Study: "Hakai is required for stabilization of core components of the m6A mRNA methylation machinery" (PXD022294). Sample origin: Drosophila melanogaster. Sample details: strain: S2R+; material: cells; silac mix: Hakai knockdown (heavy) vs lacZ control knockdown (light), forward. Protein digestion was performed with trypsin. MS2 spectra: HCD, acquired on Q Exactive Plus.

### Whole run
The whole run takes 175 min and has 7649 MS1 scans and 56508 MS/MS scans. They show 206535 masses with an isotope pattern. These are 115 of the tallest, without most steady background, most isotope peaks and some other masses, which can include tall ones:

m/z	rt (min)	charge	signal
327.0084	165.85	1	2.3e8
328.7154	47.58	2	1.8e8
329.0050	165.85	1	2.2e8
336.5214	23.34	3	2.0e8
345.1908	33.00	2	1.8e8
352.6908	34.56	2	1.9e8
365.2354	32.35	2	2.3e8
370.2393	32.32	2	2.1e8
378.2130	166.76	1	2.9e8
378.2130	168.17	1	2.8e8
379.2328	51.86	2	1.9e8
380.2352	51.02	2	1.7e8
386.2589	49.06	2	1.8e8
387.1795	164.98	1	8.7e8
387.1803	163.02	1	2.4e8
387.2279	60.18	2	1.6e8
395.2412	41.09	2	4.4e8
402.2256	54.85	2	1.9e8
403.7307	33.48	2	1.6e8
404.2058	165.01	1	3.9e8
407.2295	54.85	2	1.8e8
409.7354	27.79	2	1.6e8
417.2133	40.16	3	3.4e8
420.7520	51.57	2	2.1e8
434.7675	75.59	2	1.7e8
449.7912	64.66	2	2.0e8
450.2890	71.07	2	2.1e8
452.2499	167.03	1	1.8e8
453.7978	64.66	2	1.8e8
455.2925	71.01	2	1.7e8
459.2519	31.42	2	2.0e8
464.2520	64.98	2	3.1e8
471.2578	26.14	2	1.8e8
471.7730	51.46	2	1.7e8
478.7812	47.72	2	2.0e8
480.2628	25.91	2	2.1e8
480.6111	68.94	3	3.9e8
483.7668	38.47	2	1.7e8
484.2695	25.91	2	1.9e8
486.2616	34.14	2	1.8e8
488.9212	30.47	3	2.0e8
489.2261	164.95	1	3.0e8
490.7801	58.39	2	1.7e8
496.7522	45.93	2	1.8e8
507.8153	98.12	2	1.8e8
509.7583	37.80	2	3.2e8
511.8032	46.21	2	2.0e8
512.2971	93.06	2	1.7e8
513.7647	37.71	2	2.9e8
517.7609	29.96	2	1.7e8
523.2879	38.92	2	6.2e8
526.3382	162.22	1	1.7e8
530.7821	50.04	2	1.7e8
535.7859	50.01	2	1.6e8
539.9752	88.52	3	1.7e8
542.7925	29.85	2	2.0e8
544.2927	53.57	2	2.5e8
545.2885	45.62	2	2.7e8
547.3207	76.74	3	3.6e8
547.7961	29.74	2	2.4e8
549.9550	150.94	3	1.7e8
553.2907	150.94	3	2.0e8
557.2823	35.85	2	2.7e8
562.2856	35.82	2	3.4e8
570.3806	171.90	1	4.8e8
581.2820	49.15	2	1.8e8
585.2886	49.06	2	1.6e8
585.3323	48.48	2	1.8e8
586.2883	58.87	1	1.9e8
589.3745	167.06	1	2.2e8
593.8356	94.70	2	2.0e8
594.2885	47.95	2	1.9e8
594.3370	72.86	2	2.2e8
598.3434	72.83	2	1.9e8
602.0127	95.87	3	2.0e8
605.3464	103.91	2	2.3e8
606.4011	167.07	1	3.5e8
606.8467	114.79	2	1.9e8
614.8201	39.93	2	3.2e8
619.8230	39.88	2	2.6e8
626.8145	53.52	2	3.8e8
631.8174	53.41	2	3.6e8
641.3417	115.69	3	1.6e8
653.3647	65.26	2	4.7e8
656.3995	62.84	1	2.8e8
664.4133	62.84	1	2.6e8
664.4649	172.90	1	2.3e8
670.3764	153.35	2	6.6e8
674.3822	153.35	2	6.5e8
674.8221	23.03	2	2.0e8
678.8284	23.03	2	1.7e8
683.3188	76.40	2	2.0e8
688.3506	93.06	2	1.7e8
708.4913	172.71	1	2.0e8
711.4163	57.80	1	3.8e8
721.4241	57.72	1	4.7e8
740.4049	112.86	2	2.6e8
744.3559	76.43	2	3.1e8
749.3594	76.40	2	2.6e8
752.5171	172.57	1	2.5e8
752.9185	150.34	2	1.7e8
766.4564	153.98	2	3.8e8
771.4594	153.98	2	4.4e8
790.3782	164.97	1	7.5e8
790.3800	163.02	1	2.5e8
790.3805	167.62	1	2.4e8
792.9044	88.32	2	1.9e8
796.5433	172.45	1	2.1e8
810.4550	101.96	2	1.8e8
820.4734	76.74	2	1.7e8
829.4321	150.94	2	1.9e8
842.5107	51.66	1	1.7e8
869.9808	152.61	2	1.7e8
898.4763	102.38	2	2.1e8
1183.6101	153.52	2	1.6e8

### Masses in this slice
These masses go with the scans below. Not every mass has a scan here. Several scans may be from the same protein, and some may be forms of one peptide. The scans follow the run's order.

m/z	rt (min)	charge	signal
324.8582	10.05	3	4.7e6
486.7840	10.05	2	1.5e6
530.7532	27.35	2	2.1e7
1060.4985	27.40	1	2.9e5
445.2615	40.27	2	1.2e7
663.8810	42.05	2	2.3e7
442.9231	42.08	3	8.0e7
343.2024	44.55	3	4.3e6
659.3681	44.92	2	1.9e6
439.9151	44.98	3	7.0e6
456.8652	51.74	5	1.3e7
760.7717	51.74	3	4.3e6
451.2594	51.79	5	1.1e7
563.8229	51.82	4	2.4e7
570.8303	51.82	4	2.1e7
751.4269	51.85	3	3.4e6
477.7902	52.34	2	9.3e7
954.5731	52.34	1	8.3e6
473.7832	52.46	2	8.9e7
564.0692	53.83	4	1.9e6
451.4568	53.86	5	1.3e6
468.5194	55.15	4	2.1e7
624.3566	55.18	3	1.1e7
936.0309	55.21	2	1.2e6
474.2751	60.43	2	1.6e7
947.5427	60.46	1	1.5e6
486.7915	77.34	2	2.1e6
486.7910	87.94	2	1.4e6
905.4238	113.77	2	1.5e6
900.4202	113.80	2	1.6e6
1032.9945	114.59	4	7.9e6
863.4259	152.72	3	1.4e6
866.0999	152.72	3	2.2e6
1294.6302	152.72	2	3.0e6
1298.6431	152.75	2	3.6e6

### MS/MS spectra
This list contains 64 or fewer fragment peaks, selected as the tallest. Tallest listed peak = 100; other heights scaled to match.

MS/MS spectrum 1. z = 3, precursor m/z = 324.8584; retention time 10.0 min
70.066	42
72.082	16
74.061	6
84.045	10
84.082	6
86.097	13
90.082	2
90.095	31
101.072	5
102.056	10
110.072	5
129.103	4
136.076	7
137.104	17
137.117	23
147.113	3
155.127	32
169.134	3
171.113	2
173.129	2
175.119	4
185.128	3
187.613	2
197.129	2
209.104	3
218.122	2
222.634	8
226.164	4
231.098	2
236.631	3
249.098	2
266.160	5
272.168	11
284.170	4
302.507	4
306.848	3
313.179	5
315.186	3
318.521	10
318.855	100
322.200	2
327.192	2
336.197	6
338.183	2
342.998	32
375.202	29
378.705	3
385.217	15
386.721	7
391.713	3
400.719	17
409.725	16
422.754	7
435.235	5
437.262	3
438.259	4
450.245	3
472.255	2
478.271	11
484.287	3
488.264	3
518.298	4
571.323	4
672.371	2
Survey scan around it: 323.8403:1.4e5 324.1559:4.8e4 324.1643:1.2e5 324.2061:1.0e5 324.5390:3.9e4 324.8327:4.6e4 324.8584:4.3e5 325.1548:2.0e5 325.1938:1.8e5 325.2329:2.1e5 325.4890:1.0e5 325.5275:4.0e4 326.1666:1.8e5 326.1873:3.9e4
Assigned peaks:
* 155.127 = y1
* 284.170 = y2
* 385.217 = y3
* 484.287 = y4
* 422.754 = y7^2
* 409.725 = b7^2
* 137.117 = y1-18
* 266.160 = y2-18
* 375.202 = b3-17
* 187.613 = b3-18^2
* 472.255 = b4-17
* 236.631 = b4-17^2
* 571.323 = b5-17
* 672.371 = b6-17
* 336.197 = b6-18^2
* 400.719 = b7-18^2
* 101.072 = a1
* 318.855 = p-18^3
* 169.134 = int. PV-28
* 197.129 = int. PV
* 231.098 = int. TE
* 70.066 = imm. P
* 72.082 = imm. V
* 74.061 = imm. T
* 84.045 = imm. E-18
* 102.056 = imm. E
Candidate: QPR(+10)PVTEK(+8)
Confidence: 99%

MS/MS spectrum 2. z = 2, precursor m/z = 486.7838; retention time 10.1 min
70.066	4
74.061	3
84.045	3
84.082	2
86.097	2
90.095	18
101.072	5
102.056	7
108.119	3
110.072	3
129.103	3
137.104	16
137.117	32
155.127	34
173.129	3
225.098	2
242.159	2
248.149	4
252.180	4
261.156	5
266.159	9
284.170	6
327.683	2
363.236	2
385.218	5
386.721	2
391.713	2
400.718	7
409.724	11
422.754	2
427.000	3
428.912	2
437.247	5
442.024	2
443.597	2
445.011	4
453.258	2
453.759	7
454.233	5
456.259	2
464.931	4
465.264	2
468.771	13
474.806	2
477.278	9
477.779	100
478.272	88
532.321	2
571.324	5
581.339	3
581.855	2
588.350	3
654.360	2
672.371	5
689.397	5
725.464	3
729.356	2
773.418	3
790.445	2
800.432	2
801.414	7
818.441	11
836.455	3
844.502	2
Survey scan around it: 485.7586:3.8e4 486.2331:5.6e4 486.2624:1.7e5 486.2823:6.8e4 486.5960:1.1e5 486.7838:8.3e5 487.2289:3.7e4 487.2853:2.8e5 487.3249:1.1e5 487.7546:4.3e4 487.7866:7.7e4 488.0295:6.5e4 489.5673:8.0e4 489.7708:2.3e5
Same neutral mass as scan 1, in a different charge state and at about the same time. Shared peaks include that scan's b7^2, y1, y2, y3 and y7^2.
Assigned peaks:
* 155.127 = y1
* 284.170 = y2
* 385.218 = y3
* 581.339 = y5
* 844.502 = y7
* 422.754 = y7^2
* 588.350 = b5
* 689.397 = b6
* 818.441 = b7
* 409.724 = b7^2
* 137.117 = y1-18
* 266.159 = y2-18
* 571.324 = b5-17
* 672.371 = b6-17
* 800.432 = b7-18
* 801.414 = b7-17
* 400.718 = b7-18^2
* 101.072 = a1
* 790.445 = a7
* 477.779 = p-18^2
* 478.272 = p-17^2
* 363.236 = int. R(+10)PV
* 70.066 = imm. P
* 74.061 = imm. T
* 84.045 = imm. E-18
* 102.056 = imm. E
Candidate: QPR(+10)PVTEK(+8)
Confidence: 99%

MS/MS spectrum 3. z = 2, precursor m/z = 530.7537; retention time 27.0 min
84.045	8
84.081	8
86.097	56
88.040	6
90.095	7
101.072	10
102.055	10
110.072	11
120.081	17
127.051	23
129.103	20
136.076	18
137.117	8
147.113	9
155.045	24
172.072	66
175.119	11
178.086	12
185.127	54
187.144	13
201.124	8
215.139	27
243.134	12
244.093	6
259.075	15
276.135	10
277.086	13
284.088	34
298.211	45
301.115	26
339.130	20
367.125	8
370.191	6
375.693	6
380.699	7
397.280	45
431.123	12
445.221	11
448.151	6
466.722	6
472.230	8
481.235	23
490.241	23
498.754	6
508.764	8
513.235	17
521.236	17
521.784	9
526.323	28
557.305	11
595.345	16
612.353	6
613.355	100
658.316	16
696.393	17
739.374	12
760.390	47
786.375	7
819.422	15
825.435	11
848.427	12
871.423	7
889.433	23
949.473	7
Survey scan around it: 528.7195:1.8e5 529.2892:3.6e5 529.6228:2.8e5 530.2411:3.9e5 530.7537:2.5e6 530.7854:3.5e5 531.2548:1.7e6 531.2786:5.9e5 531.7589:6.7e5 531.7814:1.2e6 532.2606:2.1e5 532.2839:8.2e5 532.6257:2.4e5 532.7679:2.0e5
Assigned peaks:
* 185.127 = y1
* 298.211 = y2
* 397.280 = y3
* 526.323 = y4
* 613.355 = y5
* 760.390 = y6
* 380.699 = y6^2
* 889.433 = y7
* 445.221 = y7^2
* 172.072 = b2
* 301.115 = b3
* 448.151 = b4
* 595.345 = y5-18
* 696.393 = y6-64
* 825.435 = y7-64
* 871.423 = y7-18
* 155.045 = b2-17
* 284.088 = b3-17
* 431.123 = b4-17
* 498.754 = p-64^2
* 244.093 = int. NE
* 259.075 = int. EM(ox)-18
* 277.086 = int. EM(ox)
* 84.045 = imm. E-18
* 86.097 = imm. L/I
* 102.055 = imm. E
Candidate: GNEM(ox)SEVLR(+10)
Confidence: 99%

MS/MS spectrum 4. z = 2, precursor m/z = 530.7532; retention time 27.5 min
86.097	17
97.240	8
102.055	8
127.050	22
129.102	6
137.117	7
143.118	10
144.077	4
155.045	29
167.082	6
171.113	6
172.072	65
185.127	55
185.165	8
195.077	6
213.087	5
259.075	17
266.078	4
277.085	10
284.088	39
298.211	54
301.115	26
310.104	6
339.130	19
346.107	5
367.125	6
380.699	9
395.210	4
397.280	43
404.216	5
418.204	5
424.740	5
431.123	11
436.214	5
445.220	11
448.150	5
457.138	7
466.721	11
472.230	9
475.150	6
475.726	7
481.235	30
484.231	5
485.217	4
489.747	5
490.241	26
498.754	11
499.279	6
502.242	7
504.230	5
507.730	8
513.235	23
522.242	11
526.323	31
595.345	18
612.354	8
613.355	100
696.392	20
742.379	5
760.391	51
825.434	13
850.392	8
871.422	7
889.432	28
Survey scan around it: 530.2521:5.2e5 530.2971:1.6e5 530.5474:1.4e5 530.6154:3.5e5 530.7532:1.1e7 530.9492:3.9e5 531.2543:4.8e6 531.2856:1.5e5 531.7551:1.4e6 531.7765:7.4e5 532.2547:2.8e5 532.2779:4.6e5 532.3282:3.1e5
The same precursor as scan 3 and at about the same time. Recurring here: scan 3's y2, y3, y4, y5, y6, y6^2, y7 and y7^2.
Assigned peaks:
* 185.127 = y1
* 298.211 = y2
* 397.280 = y3
* 526.323 = y4
* 613.355 = y5
* 760.391 = y6
* 380.699 = y6^2
* 889.432 = y7
* 445.220 = y7^2
* 502.242 = y8^2
* 172.072 = b2
* 301.115 = b3
* 448.150 = b4
* 595.345 = y5-18
* 696.392 = y6-64
* 742.379 = y6-18
* 825.434 = y7-64
* 871.422 = y7-18
* 436.214 = y7-18^2
* 155.045 = b2-17
* 284.088 = b3-17
* 431.123 = b4-17
* 144.077 = a2
* 498.754 = p-64^2
* 522.242 = p-17^2
* 259.075 = int. EM(ox)-18
* 277.085 = int. EM(ox)
* 86.097 = imm. L/I
* 102.055 = imm. E
Candidate: GNEM(ox)SEVLR(+10)
Confidence: 99%

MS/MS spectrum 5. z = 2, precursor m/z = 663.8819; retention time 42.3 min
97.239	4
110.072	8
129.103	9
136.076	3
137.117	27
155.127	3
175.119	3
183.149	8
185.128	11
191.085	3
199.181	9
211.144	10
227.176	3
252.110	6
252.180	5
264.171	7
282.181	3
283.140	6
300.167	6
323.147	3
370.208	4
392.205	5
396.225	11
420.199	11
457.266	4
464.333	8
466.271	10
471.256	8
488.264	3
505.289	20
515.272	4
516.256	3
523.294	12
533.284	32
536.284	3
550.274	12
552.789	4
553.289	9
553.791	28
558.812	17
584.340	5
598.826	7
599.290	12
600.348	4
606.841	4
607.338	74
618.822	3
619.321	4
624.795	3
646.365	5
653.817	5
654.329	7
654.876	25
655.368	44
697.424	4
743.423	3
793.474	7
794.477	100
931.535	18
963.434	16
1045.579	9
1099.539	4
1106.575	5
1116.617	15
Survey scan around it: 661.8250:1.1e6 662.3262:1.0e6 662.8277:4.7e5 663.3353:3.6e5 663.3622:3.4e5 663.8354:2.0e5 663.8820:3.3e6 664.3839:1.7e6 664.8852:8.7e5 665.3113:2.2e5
Assigned peaks:
* 185.128 = y1
* 370.208 = y3
* 471.256 = y4
* 584.340 = y5
* 697.424 = y6
* 794.477 = y7
* 931.535 = y8
* 466.271 = y8^2
* 1045.579 = y9
* 523.294 = y9^2
* 1116.617 = y10
* 558.812 = y10^2
* 607.338 = y11^2
* 211.144 = b2
* 282.181 = b3
* 396.225 = b4
* 533.284 = b5
* 743.423 = b7
* 457.266 = y8-18^2
* 598.826 = y11-17^2
* 264.171 = b3-18
* 515.272 = b5-18
* 516.256 = b5-17
* 183.149 = a2
* 505.289 = a5
* 654.876 = p-18^2
* 655.368 = p-17^2
* 199.181 = int. LL-28
* 227.176 = int. LL
* 252.110 = int. NH
* 283.140 = int. PAN
* 323.147 = int. ANH
* 420.199 = int. PANH
* 110.072 = imm. H
Candidate: LPANHPLLTGQR(+10)
Confidence: 99%

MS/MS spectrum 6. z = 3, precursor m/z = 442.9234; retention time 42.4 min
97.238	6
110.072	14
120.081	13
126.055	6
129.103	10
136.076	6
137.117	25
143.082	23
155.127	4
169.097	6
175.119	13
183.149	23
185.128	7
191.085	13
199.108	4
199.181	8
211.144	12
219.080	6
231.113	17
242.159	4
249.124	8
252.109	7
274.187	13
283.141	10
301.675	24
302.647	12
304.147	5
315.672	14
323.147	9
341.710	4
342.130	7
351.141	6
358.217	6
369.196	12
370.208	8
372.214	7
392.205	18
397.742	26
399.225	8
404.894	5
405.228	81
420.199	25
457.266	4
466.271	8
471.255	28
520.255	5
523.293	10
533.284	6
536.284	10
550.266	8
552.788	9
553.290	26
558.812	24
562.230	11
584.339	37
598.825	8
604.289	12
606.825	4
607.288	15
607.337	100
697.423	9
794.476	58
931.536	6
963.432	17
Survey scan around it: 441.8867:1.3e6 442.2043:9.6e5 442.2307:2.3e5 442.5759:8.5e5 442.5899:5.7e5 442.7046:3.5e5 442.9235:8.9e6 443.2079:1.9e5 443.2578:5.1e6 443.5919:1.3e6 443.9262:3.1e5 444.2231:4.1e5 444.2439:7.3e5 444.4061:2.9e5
The same neutral mass as scan 5, at another charge and at about the same time. The peaks in common include scan 5's y5, y6, y7, y8, y8^2, y9^2, y10^2 and y11^2.
Assigned peaks:
* 185.128 = y1
* 370.208 = y3
* 471.255 = y4
* 584.339 = y5
* 697.423 = y6
* 794.476 = y7
* 397.742 = y7^2
* 931.536 = y8
* 466.271 = y8^2
* 523.293 = y9^2
* 558.812 = y10^2
* 607.337 = y11^2
* 405.228 = y11^3
* 211.144 = b2
* 533.284 = b5
* 315.672 = b6^2
* 372.214 = b7^2
* 457.266 = y8-18^2
* 598.825 = y11-17^2
* 183.149 = a2
* 169.097 = int. PA
* 252.109 = int. NH
* 283.141 = int. PAN
* 323.147 = int. ANH
* 420.199 = int. PANH
* 110.072 = imm. H
Candidate: LPANHPLLTGQR(+10)
Confidence: 99%

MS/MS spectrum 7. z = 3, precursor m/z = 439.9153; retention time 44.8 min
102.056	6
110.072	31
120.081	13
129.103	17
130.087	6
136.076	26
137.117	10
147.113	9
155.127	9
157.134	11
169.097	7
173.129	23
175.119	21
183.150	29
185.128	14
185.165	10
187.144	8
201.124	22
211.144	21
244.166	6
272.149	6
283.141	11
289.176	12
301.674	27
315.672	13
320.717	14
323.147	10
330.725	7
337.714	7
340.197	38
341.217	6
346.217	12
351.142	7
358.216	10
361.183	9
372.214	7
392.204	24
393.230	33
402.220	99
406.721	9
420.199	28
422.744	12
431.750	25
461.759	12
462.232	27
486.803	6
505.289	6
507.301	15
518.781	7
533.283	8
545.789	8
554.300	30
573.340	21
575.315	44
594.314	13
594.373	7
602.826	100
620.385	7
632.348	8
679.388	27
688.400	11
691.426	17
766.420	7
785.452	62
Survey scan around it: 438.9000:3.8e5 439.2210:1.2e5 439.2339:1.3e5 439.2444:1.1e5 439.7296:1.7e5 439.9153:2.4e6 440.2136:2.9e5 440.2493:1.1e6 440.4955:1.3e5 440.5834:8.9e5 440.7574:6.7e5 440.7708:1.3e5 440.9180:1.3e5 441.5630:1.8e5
Compared with scan 6, the neutral mass is about 9.02 Da lighter. The peaks in common include scan 6's b2, b5, b6^2 and b7^2. Shifted by that mass: that scan's y3 to 361.183, y4 to 462.232, y5 to 575.315, y6 to 688.400, y7 to 785.452.
Assigned peaks:
* 175.119 = y1
* 361.183 = y3
* 462.232 = y4
* 575.315 = y5
* 688.400 = y6
* 785.452 = y7
* 393.230 = y7^2
* 461.759 = y8^2
* 518.781 = y9^2
* 554.300 = y10^2
* 602.826 = y11^2
* 402.220 = y11^3
* 211.144 = b2
* 533.283 = b5
* 315.672 = b6^2
* 372.214 = b7^2
* 545.789 = y10-17^2
* 594.314 = y11-17^2
* 183.150 = a2
* 505.289 = a5
* 169.097 = int. PA
* 283.141 = int. PAN
* 323.147 = int. ANH
* 420.199 = int. PANH
* 110.072 = imm. H
Candidate: LPANHPLLTGQ(deam)R
Confidence: 98%

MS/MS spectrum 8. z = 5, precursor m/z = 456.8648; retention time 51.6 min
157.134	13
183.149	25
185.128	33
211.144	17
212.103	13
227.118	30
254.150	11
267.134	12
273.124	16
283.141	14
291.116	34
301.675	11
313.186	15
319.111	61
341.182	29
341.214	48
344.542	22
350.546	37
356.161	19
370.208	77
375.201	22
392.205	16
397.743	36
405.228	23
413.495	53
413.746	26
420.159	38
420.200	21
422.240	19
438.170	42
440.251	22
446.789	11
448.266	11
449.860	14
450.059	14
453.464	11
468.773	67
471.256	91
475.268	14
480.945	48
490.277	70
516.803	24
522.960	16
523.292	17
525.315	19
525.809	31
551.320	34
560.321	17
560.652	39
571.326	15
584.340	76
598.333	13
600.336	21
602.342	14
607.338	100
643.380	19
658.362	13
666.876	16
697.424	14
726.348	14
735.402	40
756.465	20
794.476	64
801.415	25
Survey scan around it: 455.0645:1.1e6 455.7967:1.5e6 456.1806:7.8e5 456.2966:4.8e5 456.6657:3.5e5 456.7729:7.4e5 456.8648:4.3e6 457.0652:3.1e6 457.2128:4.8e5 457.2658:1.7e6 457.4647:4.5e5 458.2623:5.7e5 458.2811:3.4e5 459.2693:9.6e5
Relative to scan 5, this peptide measures about 953.54 Da heavier. The peaks in common include scan 5's y1, y3, y4, y5, y6, y7, y9^2 and y11^2.
Assigned peaks:
* 185.128 = y1
* 313.186 = y2
* 370.208 = y3
* 471.256 = y4
* 584.340 = y5
* 697.424 = y6
* 794.476 = y7
* 397.743 = y7^2
* 523.292 = y9^2
* 607.338 = y11^2
* 405.228 = y11^3
* 598.333 = y11-18^2
* 375.201 = b3-17
* 571.326 = b5-17
* 801.415 = b7-17
* 468.773 = b8-18^2
* 525.315 = b9-18^2
* 525.809 = b9-17^2
* 666.876 = b12-17^2
* 735.402 = b13-17^2
* 453.464 = p-17^5
* 183.149 = int. LP-28
* 211.144 = int. LP
* 283.141 = int. PAN
* 420.200 = int. PANH
Candidate: QPR(+10)PVTEK(+8)LPANHPLLTGQR(+10)
Confidence: 90%

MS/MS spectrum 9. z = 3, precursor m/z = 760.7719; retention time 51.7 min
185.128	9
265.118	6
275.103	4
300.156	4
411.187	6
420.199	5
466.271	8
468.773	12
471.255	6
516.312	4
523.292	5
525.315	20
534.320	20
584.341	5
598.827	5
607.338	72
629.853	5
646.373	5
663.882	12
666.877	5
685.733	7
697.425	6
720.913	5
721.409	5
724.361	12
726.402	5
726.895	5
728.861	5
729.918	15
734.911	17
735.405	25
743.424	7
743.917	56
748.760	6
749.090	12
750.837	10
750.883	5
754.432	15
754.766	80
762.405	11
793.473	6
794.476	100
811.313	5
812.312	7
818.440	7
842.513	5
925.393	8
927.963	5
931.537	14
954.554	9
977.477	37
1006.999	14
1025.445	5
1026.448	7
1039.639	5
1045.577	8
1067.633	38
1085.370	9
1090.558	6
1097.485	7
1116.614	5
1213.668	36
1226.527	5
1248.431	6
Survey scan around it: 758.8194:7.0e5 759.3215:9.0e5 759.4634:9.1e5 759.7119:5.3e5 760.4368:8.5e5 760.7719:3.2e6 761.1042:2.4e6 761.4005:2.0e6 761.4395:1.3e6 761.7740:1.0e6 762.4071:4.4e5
The same neutral mass as scan 8, at another charge and at about the same time. Shared peaks include that scan's y1, y4, y5, y6, y7, y9^2 and y11^2.
Assigned peaks:
* 185.128 = y1
* 471.255 = y4
* 584.341 = y5
* 697.425 = y6
* 794.476 = y7
* 931.537 = y8
* 466.271 = y8^2
* 1045.577 = y9
* 523.292 = y9^2
* 1116.614 = y10
* 1213.668 = y11
* 607.338 = y11^2
* 663.882 = y12^2
* 685.733 = y18^3
* 818.440 = b7
* 954.554 = b8
* 1067.633 = b9
* 534.320 = b9^2
* 743.917 = b13^2
* 598.827 = y11-17^2
* 468.773 = b8-18^2
* 525.315 = b9-18^2
* 666.877 = b12-17^2
* 734.911 = b13-18^2
* 735.405 = b13-17^2
* 1039.639 = a9
* 754.766 = p-18^3
* 420.199 = int. PANH
Candidate: QPR(+10)PVTEK(+8)LPANHPLLTGQR(+10)
Confidence: 99%

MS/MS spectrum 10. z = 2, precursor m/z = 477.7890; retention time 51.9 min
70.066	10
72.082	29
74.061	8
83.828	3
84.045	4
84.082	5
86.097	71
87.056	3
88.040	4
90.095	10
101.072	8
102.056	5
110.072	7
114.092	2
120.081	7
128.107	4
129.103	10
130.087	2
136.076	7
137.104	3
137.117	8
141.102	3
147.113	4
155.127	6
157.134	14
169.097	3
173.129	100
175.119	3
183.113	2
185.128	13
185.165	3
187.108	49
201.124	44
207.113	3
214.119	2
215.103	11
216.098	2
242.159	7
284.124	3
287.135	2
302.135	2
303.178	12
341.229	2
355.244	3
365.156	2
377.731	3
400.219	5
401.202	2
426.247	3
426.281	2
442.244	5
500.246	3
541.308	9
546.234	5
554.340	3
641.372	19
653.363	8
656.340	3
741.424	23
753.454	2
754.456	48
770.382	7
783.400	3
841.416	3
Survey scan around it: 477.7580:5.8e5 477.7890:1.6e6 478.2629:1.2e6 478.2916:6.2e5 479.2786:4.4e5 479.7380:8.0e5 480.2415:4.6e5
Assigned peaks:
* 155.127 = y1
* 242.159 = y2
* 355.244 = y3
* 426.281 = y4
* 554.340 = y5
* 641.372 = y6
* 754.456 = y7
* 377.731 = y7^2
* 201.124 = b2
* 137.117 = y1-18
* 183.113 = b2-18
* 74.061 = a1
* 173.129 = a2
* 157.134 = int. AL-28
* 185.128 = int. AL
* 216.098 = int. SQ
* 287.135 = int. SQA
* 400.219 = int. ISQA
* 72.082 = imm. V
* 84.045 = imm. Q-17
* 86.097 = imm. L/I
* 101.072 = imm. Q
Candidate: TVISQALSK(+8)
Confidence: 99%

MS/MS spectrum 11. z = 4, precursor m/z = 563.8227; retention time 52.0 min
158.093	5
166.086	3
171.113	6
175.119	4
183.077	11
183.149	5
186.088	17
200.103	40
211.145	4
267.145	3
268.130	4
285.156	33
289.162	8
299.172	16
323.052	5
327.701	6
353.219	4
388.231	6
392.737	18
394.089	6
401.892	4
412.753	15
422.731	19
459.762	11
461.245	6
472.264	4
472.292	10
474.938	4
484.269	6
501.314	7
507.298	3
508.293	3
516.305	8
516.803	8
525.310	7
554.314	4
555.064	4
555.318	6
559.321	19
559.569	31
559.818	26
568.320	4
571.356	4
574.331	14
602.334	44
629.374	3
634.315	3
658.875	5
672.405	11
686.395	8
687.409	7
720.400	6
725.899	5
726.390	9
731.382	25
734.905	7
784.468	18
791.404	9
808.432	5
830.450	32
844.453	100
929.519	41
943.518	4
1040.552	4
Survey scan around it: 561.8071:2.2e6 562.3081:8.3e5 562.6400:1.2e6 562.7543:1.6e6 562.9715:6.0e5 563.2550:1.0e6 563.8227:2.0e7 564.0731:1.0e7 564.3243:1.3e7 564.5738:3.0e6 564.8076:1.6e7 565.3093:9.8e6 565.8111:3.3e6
Assigned peaks:
* 175.119 = y1
* 461.245 = y4
* 574.331 = y5
* 687.409 = y6
* 784.468 = y7
* 392.737 = y7^2
* 602.334 = y11^2
* 401.892 = y11^3
* 658.875 = y12^2
* 808.432 = b7
* 525.310 = b9^2
* 734.905 = b13^2
* 158.093 = y1-17
* 791.404 = b7-17
* 459.762 = b8-18^2
* 516.305 = b9-18^2
* 725.899 = b13-18^2
* 726.390 = b13-17^2
* 559.321 = p-18^4
* 559.569 = p-17^4
* 555.318 = int. PVTEK
* 516.803 = b9-18^2 iso1
* 559.818 = p-17^4 iso1
Candidate: QPRPVTEKLPANHPLLTGQR
Confidence: 90%

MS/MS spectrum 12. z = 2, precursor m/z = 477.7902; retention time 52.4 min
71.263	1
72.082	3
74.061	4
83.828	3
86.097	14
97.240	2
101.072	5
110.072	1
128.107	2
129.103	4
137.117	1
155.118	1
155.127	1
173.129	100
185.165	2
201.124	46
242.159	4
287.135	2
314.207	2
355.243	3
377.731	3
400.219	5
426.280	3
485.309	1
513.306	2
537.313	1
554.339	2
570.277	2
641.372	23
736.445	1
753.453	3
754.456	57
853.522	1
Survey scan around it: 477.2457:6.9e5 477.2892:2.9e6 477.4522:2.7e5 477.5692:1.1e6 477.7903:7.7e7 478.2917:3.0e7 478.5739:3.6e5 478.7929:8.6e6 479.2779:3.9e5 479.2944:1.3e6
Same precursor as scan 10 and at about the same time. The peaks in common include scan 10's y1, y2, y3, y4, y5, y6, y7 and y7^2.
Assigned peaks:
* 155.127 = y1
* 242.159 = y2
* 355.243 = y3
* 426.280 = y4
* 554.339 = y5
* 641.372 = y6
* 754.456 = y7
* 377.731 = y7^2
* 853.522 = y8
* 201.124 = b2
* 314.207 = b3
* 137.117 = y1-18
* 537.313 = y5-17
* 736.445 = y7-18
* 74.061 = a1
* 173.129 = a2
* 287.135 = int. SQA
* 400.219 = int. ISQA
* 72.082 = imm. V
* 86.097 = imm. L/I
* 101.072 = imm. Q
Candidate: TVISQALSK(+8)
Confidence: 99%

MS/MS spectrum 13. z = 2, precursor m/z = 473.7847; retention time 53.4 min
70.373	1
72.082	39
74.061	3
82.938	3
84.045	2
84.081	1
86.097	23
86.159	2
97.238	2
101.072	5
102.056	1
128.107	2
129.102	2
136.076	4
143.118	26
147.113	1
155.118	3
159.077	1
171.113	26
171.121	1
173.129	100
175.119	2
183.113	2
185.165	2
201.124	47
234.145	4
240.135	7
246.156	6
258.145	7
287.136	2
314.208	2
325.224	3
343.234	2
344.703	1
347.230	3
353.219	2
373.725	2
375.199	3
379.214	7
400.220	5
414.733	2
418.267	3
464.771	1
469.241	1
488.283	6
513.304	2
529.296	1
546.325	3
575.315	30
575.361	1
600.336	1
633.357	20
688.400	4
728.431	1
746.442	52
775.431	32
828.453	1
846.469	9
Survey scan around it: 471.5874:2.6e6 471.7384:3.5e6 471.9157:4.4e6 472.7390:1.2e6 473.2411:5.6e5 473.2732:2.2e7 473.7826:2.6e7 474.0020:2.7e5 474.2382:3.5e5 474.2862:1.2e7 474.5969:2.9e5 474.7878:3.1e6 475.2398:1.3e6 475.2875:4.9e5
Compared with scan 10, this peptide measures about 8.01 Da lighter. Shared peaks include scan 10's b2. Moved by the same mass: that scan's y1 to 147.113, y2 to 234.145, y3 to 347.230, y4 to 418.267, y5 to 546.325.
Assigned peaks:
* 147.113 = y1
* 234.145 = y2
* 347.230 = y3
* 418.267 = y4
* 546.325 = y5
* 633.357 = y6
* 746.442 = y7
* 373.725 = y7^2
* 201.124 = b2
* 314.208 = b3
* 529.296 = b5
* 600.336 = b6
* 129.102 = y1-18
* 728.431 = y7-18
* 183.113 = b2-18
* 74.061 = a1
* 173.129 = a2
* 287.136 = int. SQA
* 400.220 = int. ISQA
* 72.082 = imm. V
* 84.045 = imm. Q-17
* 84.081 = imm. K-17
* 86.097 = imm. L/I
* 101.072 = imm. Q
Candidate: TVISQALSK
Confidence: 99%
Likely co-fragmented peptide: VASISLEAR, 2+, precursor 473.27. Ions: b2 171.113, y1 175.119, y2 246.156, b3 258.145, y3 375.199, y4 488.283, y5 575.315, y6 688.400, y7 775.431, y8 846.469

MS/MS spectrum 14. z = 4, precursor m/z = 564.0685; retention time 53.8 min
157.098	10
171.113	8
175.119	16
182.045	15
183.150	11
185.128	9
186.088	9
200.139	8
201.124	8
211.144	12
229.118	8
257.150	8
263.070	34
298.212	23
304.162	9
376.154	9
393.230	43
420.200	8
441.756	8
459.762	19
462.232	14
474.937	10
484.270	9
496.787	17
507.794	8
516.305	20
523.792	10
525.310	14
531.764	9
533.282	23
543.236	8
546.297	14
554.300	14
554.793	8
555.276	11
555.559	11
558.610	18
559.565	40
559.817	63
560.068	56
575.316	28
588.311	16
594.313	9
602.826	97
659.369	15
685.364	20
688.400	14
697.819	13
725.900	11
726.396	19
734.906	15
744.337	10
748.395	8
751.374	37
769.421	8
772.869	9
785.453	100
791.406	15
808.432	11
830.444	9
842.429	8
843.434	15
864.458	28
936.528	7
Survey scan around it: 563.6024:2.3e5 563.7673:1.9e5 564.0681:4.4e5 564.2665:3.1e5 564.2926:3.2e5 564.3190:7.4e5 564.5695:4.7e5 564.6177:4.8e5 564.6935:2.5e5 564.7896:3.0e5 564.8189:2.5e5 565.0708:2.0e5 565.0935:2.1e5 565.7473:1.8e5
Compared with scan 11, the neutral mass is about 0.98 Da heavier. The peaks in common include scan 11's b7, b9^2, b13^2 and y1. Shifted by that mass, divided by the ion's charge: scan 11's y4 to 462.232, y5 to 575.316, y6 to 688.400, y7 to 785.453, y7^2 to 393.230.
Assigned peaks:
* 175.119 = y1
* 304.162 = y2
* 462.232 = y4
* 575.316 = y5
* 688.400 = y6
* 785.453 = y7
* 393.230 = y7^2
* 554.300 = y10^2
* 602.826 = y11^2
* 659.369 = y12^2
* 507.794 = y18^4
* 808.432 = b7
* 936.528 = b8
* 525.310 = b9^2
* 734.906 = b13^2
* 594.313 = y11-17^2
* 791.406 = b7-17
* 459.762 = b8-18^2
* 516.305 = b9-18^2
* 725.900 = b13-18^2
* 726.396 = b13-17^2
* 559.565 = p-18^4
* 559.817 = p-17^4
* 183.150 = int. LP-28
* 186.088 = int. AN
* 201.124 = int. VT
* 211.144 = int. LP
* 420.200 = int. PANH
* 560.068 = p-17^4 iso1
Candidate: QPRPVTEKLPANHPLLTGQ(deam)R
Confidence: 98%

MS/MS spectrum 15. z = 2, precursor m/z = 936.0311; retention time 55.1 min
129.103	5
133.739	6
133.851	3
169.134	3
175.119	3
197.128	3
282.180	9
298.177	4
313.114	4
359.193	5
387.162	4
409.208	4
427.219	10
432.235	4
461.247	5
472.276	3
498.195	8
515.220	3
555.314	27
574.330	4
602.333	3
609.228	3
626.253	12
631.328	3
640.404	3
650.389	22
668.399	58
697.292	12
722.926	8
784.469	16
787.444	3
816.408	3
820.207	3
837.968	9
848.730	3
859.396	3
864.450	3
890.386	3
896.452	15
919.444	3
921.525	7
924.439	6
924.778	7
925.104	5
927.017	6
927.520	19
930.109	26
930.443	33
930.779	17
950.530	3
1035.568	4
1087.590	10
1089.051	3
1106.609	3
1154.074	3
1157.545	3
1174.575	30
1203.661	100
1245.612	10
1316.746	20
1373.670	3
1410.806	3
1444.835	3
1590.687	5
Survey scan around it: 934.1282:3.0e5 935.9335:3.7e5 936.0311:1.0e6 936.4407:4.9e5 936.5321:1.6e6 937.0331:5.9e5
Relative to scan 11, this peptide measures about 381.21 Da lighter. The peaks in common include scan 11's y1, y4, y5, y7 and y11^2. Shifted by that mass: scan 11's b7 to 427.219 (b4 here).
Assigned peaks:
* 175.119 = y1
* 461.247 = y4
* 574.330 = y5
* 784.469 = y7
* 921.525 = y8
* 1035.568 = y9
* 1106.609 = y10
* 1203.661 = y11
* 602.333 = y11^2
* 1316.746 = y12
* 1444.835 = y13
* 722.926 = y13^2
* 787.444 = y14^2
* 837.968 = y15^2
* 197.128 = b2
* 298.177 = b3
* 427.219 = b4
* 555.314 = b5
* 668.399 = b6
* 950.530 = b9
* 1087.590 = b10
* 1410.806 = b13
* 409.208 = b4-18
* 650.389 = b6-18
* 169.134 = a2
* 640.404 = a6
* 927.017 = p-18^2
* 927.520 = p-17^2
* 282.180 = int. LPA
* 359.193 = int. TEK
* 472.276 = int. TEKL
Candidate: PVTEKLPANHPLLTGQR
Confidence: 99%

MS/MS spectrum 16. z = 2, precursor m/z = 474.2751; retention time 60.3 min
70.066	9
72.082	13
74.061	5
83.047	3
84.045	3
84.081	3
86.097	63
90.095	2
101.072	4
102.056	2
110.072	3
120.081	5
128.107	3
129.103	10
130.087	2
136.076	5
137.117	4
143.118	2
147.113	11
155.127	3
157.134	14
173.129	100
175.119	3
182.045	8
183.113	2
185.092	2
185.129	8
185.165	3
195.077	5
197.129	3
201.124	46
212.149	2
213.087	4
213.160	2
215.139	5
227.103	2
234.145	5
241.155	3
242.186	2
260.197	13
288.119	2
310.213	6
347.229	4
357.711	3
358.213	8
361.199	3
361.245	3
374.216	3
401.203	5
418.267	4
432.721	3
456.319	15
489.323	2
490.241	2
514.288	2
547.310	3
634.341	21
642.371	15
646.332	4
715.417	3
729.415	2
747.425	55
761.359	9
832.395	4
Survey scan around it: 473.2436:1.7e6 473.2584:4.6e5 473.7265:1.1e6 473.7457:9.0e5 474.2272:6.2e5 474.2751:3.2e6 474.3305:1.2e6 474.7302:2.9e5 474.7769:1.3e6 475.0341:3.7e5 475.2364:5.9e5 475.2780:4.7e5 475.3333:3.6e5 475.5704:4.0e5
Compared with scan 13, this peptide measures about 0.98 Da heavier. The peaks in common include scan 13's b2, y1, y2, y3 and y4. Shifted by that mass, divided by the ion's charge: that scan's y5 to 547.310, y6 to 634.341, y7 to 747.425, y7^2 to 374.216.
Assigned peaks:
* 147.113 = y1
* 234.145 = y2
* 347.229 = y3
* 418.267 = y4
* 547.310 = y5
* 634.341 = y6
* 747.425 = y7
* 374.216 = y7^2
* 201.124 = b2
* 129.103 = y1-18
* 130.087 = y1-17
* 729.415 = y7-18
* 183.113 = b2-18
* 74.061 = a1
* 173.129 = a2
* 157.134 = int. AL-28
* 185.129 = int. AL
* 185.165 = int. VI-28
* 213.160 = int. VI
* 288.119 = int. SQ(deam)A
* 401.203 = int. ISQ(deam)A
* 72.082 = imm. V
* 84.081 = imm. K-17
* 86.097 = imm. L/I
Candidate: TVISQ(deam)ALSK
Confidence: 99%

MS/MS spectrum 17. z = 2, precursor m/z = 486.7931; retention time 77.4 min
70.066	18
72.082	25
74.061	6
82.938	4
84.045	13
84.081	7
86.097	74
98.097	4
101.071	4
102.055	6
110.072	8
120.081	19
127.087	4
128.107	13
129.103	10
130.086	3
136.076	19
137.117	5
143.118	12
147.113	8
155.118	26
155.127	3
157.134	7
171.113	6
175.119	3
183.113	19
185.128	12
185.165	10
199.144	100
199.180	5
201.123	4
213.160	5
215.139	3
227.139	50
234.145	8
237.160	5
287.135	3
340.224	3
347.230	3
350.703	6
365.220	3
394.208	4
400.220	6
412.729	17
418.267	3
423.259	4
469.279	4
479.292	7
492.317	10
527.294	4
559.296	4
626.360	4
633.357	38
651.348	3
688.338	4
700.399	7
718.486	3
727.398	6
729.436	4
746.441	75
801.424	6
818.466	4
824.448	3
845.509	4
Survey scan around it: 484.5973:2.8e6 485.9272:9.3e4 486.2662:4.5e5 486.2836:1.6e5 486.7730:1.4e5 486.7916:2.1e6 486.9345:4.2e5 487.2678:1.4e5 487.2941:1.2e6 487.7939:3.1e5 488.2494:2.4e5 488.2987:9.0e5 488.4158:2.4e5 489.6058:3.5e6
Against scan 13, this peptide measures about 26.02 Da heavier. Shared peaks include scan 13's y1, y2, y3, y4, y6 and y7. Moved by the same mass: scan 13's b2 to 227.139, b3 to 340.224.
Assigned peaks:
* 147.113 = y1
* 234.145 = y2
* 347.230 = y3
* 418.267 = y4
* 633.357 = y6
* 746.441 = y7
* 845.509 = y8
* 423.259 = y8^2
* 227.139 = b2
* 340.224 = b3
* 129.103 = y1-18
* 130.086 = y1-17
* 201.123 = y4-17^2
* 199.144 = a2
* 157.134 = int. AL-28
* 185.128 = int. AL
* 185.165 = int. VI-28
* 213.160 = int. VI
* 287.135 = int. SQA
* 400.220 = int. ISQA
* 72.082 = imm. V
* 74.061 = imm. T
* 84.045 = imm. Q-17
* 84.081 = imm. K-17
* 86.097 = imm. L/I
* 101.071 = imm. Q
Candidate: (+26)-TVISQALSK
Confidence: 70%

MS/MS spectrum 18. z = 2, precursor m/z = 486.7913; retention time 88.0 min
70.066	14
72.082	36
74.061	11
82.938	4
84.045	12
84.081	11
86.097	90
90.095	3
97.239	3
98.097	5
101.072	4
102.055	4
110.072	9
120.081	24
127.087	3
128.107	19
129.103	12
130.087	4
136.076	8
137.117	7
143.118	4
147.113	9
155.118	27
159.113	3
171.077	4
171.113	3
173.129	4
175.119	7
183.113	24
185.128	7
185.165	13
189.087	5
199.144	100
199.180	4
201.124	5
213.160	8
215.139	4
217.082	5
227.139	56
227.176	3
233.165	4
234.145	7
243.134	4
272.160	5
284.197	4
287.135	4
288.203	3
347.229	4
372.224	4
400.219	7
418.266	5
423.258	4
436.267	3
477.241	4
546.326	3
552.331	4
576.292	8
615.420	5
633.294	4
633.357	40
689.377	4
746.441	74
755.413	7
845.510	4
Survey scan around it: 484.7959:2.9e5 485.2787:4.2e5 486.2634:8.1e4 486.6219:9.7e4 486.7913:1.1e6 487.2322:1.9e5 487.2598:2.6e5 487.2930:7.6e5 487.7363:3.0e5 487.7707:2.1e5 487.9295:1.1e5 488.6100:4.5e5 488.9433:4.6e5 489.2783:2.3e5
Relative to scan 13, the neutral mass is about 26.01 Da heavier. The peaks in common include that scan's y1, y2, y3, y4, y5, y6 and y7. Shifted by that mass: that scan's b2 to 227.139.
Assigned peaks:
* 147.113 = y1
* 234.145 = y2
* 347.229 = y3
* 418.266 = y4
* 546.326 = y5
* 633.357 = y6
* 746.441 = y7
* 845.510 = y8
* 423.258 = y8^2
* 227.139 = b2
* 129.103 = y1-18
* 130.087 = y1-17
* 201.124 = y4-17^2
* 199.144 = a2
* 185.128 = int. AL
* 185.165 = int. VI-28
* 213.160 = int. VI
* 272.160 = int. ALS
* 287.135 = int. SQA
* 400.219 = int. ISQA
* 72.082 = imm. V
* 74.061 = imm. T
* 84.045 = imm. Q-17
* 84.081 = imm. K-17
* 86.097 = imm. L/I
* 101.072 = imm. Q
Candidate: (+26)-TVISQALSK
Confidence: 70%

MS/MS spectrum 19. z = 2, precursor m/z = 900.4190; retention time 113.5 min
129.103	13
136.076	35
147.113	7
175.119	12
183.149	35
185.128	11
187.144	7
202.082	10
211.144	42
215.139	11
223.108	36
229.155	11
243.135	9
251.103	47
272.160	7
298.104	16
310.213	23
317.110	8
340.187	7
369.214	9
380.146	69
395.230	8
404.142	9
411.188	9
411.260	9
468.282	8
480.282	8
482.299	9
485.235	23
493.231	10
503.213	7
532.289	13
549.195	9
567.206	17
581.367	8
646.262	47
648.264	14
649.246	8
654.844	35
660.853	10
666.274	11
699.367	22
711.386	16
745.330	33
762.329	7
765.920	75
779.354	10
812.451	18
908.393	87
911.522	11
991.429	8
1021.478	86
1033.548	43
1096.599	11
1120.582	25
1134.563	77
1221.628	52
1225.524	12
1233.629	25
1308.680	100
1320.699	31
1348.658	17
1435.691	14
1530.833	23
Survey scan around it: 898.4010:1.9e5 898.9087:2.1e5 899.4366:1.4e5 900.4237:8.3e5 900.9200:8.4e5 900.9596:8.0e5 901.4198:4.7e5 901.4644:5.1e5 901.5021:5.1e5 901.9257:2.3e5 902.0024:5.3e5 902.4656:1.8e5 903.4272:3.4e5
Assigned peaks:
* 175.119 = y1
* 646.262 = y5
* 745.330 = y6
* 908.393 = y7
* 1021.478 = y8
* 1134.563 = y9
* 1233.629 = y10
* 1348.658 = y11
* 1435.691 = y12
* 251.103 = b2
* 567.206 = b5
* 666.274 = b6
* 779.354 = b7
* 549.195 = b5-18
* 648.264 = b6-18
* 649.246 = b6-17
* 762.329 = b7-17
* 223.108 = a2
* 317.110 = int. NSD
* 404.142 = int. SNSD
* 136.076 = imm. Y
Candidate: YSNSDVIIYVGC(nem)GER
Confidence: 99%

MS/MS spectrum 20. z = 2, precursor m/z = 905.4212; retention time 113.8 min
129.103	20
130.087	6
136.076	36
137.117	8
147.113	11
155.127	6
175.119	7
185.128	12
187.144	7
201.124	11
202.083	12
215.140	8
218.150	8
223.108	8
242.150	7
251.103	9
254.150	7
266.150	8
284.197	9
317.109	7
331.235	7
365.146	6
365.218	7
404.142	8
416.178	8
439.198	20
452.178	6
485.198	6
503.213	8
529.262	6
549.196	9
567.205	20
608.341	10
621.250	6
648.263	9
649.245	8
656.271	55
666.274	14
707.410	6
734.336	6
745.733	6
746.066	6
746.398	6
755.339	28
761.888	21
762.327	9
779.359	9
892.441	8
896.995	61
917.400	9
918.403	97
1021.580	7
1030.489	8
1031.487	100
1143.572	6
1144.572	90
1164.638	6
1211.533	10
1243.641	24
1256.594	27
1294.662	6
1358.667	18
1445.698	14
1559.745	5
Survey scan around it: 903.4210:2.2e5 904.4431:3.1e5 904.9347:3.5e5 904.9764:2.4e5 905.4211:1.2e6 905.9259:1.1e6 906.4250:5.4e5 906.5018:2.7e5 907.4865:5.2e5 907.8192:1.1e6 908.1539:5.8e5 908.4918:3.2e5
Relative to scan 19, this peptide measures about 10.00 Da heavier. The peaks in common include scan 19's b2, b5, b6 and b7. Moved by the same mass: that scan's y1 to 185.128, y5 to 656.271, y6 to 755.339, y7 to 918.403, y8 to 1031.487.
Assigned peaks:
* 185.128 = y1
* 656.271 = y5
* 755.339 = y6
* 918.403 = y7
* 1031.487 = y8
* 1144.572 = y9
* 1243.641 = y10
* 1358.667 = y11
* 1445.698 = y12
* 1559.745 = y13
* 251.103 = b2
* 365.146 = b3
* 452.178 = b4
* 567.205 = b5
* 666.274 = b6
* 779.359 = b7
* 892.441 = b8
* 549.196 = b5-18
* 648.263 = b6-18
* 649.245 = b6-17
* 762.327 = b7-17
* 223.108 = a2
* 202.083 = int. SN
* 317.109 = int. NSD
* 404.142 = int. SNSD
* 416.178 = int. NSDV
* 136.076 = imm. Y
Candidate: YSNSDVIIYVGC(nem)GER(+10)
Confidence: 99%

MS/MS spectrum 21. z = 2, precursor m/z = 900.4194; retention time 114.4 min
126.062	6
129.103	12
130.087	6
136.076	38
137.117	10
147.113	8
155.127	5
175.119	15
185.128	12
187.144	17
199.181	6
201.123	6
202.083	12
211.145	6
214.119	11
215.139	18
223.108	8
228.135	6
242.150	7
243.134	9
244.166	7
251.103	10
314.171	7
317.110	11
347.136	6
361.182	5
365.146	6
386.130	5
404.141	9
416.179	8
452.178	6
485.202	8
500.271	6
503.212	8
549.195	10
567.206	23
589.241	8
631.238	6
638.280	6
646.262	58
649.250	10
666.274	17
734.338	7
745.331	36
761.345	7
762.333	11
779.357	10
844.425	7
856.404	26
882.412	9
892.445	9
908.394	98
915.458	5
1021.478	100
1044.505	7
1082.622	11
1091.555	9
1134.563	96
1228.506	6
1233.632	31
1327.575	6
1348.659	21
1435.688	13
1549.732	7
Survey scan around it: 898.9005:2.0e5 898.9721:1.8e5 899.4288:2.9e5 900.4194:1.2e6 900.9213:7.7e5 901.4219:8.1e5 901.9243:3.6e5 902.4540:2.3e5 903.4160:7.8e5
The same precursor as scan 19. Shared peaks include that scan's y5, y6, y7, y8, y9, y10, y11 and y12.
Assigned peaks:
* 175.119 = y1
* 361.182 = y3
* 589.241 = y4
* 646.262 = y5
* 745.331 = y6
* 908.394 = y7
* 1021.478 = y8
* 1134.563 = y9
* 1233.632 = y10
* 1348.659 = y11
* 1435.688 = y12
* 1549.732 = y13
* 251.103 = b2
* 365.146 = b3
* 452.178 = b4
* 567.206 = b5
* 666.274 = b6
* 779.357 = b7
* 892.445 = b8
* 347.136 = b3-18
* 549.195 = b5-18
* 649.250 = b6-17
* 761.345 = b7-18
* 762.333 = b7-17
* 223.108 = a2
* 638.280 = a6
* 202.083 = int. SN
* 317.110 = int. NSD
* 404.141 = int. SNSD
* 416.179 = int. NSDV
* 136.076 = imm. Y
Candidate: YSNSDVIIYVGC(nem)GER
Confidence: 99%

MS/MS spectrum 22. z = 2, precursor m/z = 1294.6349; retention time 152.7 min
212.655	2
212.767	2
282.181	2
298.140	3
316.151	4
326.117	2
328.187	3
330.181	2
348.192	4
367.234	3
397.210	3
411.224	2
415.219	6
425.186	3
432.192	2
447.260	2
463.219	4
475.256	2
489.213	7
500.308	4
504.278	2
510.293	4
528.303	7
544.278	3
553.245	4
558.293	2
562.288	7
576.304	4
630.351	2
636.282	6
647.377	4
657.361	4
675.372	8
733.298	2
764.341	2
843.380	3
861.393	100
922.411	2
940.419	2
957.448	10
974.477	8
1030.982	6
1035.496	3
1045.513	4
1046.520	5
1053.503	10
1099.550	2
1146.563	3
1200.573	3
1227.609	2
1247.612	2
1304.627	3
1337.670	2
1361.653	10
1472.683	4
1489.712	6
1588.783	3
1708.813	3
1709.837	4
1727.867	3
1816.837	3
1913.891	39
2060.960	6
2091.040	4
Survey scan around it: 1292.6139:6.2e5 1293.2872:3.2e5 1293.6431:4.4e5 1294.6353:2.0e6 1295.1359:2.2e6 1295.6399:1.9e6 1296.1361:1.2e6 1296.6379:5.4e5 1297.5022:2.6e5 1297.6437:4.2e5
Assigned peaks:
* 432.192 = y3
* 489.213 = y4
* 636.282 = y5
* 764.341 = y7
* 861.393 = y8
* 974.477 = y9
* 1045.513 = y10
* 1146.563 = y11
* 1247.612 = y12
* 1304.627 = y13
* 1361.653 = y14
* 1489.712 = y15
* 1588.783 = y16
* 1816.837 = y17
* 1913.891 = y18
* 957.448 = y18^2
* 2060.960 = y19
* 1030.982 = y19^2
* 328.187 = b3
* 415.219 = b4
* 528.303 = b5
* 675.372 = b6
* 1099.550 = b9
* 1227.609 = b10
* 1727.867 = b16
* 1472.683 = y15-17
* 397.210 = b4-18
* 510.293 = b5-18
* 657.361 = b6-18
* 500.308 = a5
* 647.377 = a6
* 282.181 = int. AIP
* 298.140 = int. LDS-18
* 316.151 = int. LDS
* 326.117 = int. PC(nem)
* 330.181 = int. SLF-18
* 348.192 = int. SLF
* 425.186 = int. PC(nem)V
* 463.219 = int. DSLF
* 553.245 = int. PC(nem)VQ
* 1046.520 = y10 iso1
Candidate: VLDSLFPC(nem)VQGGTTAIPGAFGC(nem)GK
Confidence: 99%
Likely co-fragmented peptide: ALLSLPTAIADNAGYDSAQLVSELR, 2+, precursor 1294.69. Ions: y4 504.278, y12 1337.670, y16 1708.813, y20 2091.040

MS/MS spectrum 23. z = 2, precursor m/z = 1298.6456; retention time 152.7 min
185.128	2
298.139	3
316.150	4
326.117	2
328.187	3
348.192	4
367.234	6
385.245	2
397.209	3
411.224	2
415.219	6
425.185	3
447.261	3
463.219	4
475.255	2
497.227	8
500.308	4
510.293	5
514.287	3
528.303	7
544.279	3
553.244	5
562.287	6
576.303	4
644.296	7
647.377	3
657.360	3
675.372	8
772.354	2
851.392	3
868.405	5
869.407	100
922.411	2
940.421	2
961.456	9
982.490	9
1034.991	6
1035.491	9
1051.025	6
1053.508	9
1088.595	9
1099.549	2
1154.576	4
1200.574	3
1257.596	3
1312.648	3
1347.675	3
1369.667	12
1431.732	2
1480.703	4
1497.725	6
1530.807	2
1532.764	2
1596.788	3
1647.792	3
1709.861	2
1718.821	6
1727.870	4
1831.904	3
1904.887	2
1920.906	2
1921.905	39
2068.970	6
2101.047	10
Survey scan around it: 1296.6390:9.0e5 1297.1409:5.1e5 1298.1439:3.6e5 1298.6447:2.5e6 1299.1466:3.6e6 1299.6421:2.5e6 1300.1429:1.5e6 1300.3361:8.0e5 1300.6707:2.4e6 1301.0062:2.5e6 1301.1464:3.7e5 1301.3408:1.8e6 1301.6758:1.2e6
Compared with scan 22, the neutral mass is about 8.02 Da heavier. Shared peaks include that scan's b3, b4, b5, b6, b9 and b16. Moved by the same mass: that scan's y4 to 497.227, y5 to 644.296, y7 to 772.354, y8 to 869.407, y9 to 982.490.
Assigned peaks:
* 497.227 = y4
* 644.296 = y5
* 772.354 = y7
* 869.407 = y8
* 982.490 = y9
* 1154.576 = y11
* 1312.648 = y13
* 1369.667 = y14
* 1497.725 = y15
* 1596.788 = y16
* 1921.905 = y18
* 961.456 = y18^2
* 2068.970 = y19
* 1034.991 = y19^2
* 328.187 = b3
* 415.219 = b4
* 528.303 = b5
* 675.372 = b6
* 1099.549 = b9
* 1727.870 = b16
* 1480.703 = y15-17
* 1904.887 = y18-17
* 397.209 = b4-18
* 510.293 = b5-18
* 657.360 = b6-18
* 1709.861 = b16-18
* 500.308 = a5
* 647.377 = a6
* 185.128 = int. AI
* 298.139 = int. LDS-18
* 316.150 = int. LDS
* 326.117 = int. PC(nem)
* 348.192 = int. SLF
* 425.185 = int. PC(nem)V
* 463.219 = int. DSLF
* 553.244 = int. PC(nem)VQ
* 1035.491 = y19^2 iso1
Candidate: VLDSLFPC(nem)VQGGTTAIPGAFGC(nem)GK(+8)
Confidence: 99%

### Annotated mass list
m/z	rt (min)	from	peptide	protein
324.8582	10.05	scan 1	QPR(+10)PVTEK(+8)	Vha68-2 (or a close relative)
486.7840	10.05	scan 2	QPR(+10)PVTEK(+8)	Vha68-2 (or a close relative)
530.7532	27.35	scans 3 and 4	GNEM(ox)SEVLR(+10)	Vha68-2 (or a close relative)
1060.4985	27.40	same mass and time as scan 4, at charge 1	GNEM(ox)SEVLR(+10)	Vha68-2 (or a close relative)
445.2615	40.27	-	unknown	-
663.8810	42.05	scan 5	LPANHPLLTGQR(+10)	Vha68-2
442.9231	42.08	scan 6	LPANHPLLTGQR(+10)	Vha68-2
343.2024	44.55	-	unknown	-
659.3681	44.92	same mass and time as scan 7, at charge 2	LPANHPLLTGQ(deam)R	Vha68-2
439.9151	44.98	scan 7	LPANHPLLTGQ(deam)R	Vha68-2
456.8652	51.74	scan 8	QPR(+10)PVTEK(+8)LPANHPLLTGQR(+10)	Vha68-2
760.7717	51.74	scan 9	QPR(+10)PVTEK(+8)LPANHPLLTGQR(+10)	Vha68-2
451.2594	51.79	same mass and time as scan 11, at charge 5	QPRPVTEKLPANHPLLTGQR	Vha68-2
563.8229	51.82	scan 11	QPRPVTEKLPANHPLLTGQR	Vha68-2
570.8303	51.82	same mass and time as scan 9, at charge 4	QPR(+10)PVTEK(+8)LPANHPLLTGQR(+10)	Vha68-2
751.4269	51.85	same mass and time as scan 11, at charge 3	QPRPVTEKLPANHPLLTGQR	Vha68-2
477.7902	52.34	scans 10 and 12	TVISQALSK(+8)	Vha68-2 (or a close relative)
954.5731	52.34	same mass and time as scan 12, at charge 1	TVISQALSK(+8)	Vha68-2 (or a close relative)
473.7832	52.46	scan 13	TVISQALSK	Vha68-2 (or a close relative)
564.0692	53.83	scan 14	QPRPVTEKLPANHPLLTGQ(deam)R	Vha68-2
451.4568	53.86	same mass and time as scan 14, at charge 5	QPRPVTEKLPANHPLLTGQ(deam)R	Vha68-2
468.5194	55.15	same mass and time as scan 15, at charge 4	PVTEKLPANHPLLTGQR	Vha68-2
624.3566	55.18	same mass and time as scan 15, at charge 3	PVTEKLPANHPLLTGQR	Vha68-2
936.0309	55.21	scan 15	PVTEKLPANHPLLTGQR	Vha68-2
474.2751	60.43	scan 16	TVISQ(deam)ALSK	Vha68-2 (or a close relative)
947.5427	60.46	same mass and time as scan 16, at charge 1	TVISQ(deam)ALSK	Vha68-2 (or a close relative)
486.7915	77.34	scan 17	(+26)-TVISQALSK (uncertain)	Vha68-2 (or a close relative), if the peptide is right
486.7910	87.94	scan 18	(+26)-TVISQALSK (uncertain)	Vha68-2 (or a close relative), if the peptide is right
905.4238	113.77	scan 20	YSNSDVIIYVGC(nem)GER(+10)	Vha68-2 (or a close relative)
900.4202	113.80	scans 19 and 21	YSNSDVIIYVGC(nem)GER	Vha68-2 (or a close relative)
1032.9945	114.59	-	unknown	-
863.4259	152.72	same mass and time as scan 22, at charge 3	VLDSLFPC(nem)VQGGTTAIPGAFGC(nem)GK	Vha68-2 (or a close relative)
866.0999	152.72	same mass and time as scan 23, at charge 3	VLDSLFPC(nem)VQGGTTAIPGAFGC(nem)GK(+8)	Vha68-2 (or a close relative)
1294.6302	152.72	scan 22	VLDSLFPC(nem)VQGGTTAIPGAFGC(nem)GK	Vha68-2 (or a close relative)
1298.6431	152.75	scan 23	VLDSLFPC(nem)VQGGTTAIPGAFGC(nem)GK(+8)	Vha68-2 (or a close relative)

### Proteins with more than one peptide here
- Scans 1, 2, 3, 4, 5, 6, 7, 8, 9, 10, 11, 12, 13, 14, 15, 16, 19, 20, 21, 22 and 23: 8 peptides of V-type proton ATPase catalytic subunit A isoform 2 (Vha68-2, Q27331). These scans cover residues 210-286 of its 614 residues. 5 of the peptides could also come from a close relative. Scans 17 and 18 may belong here too.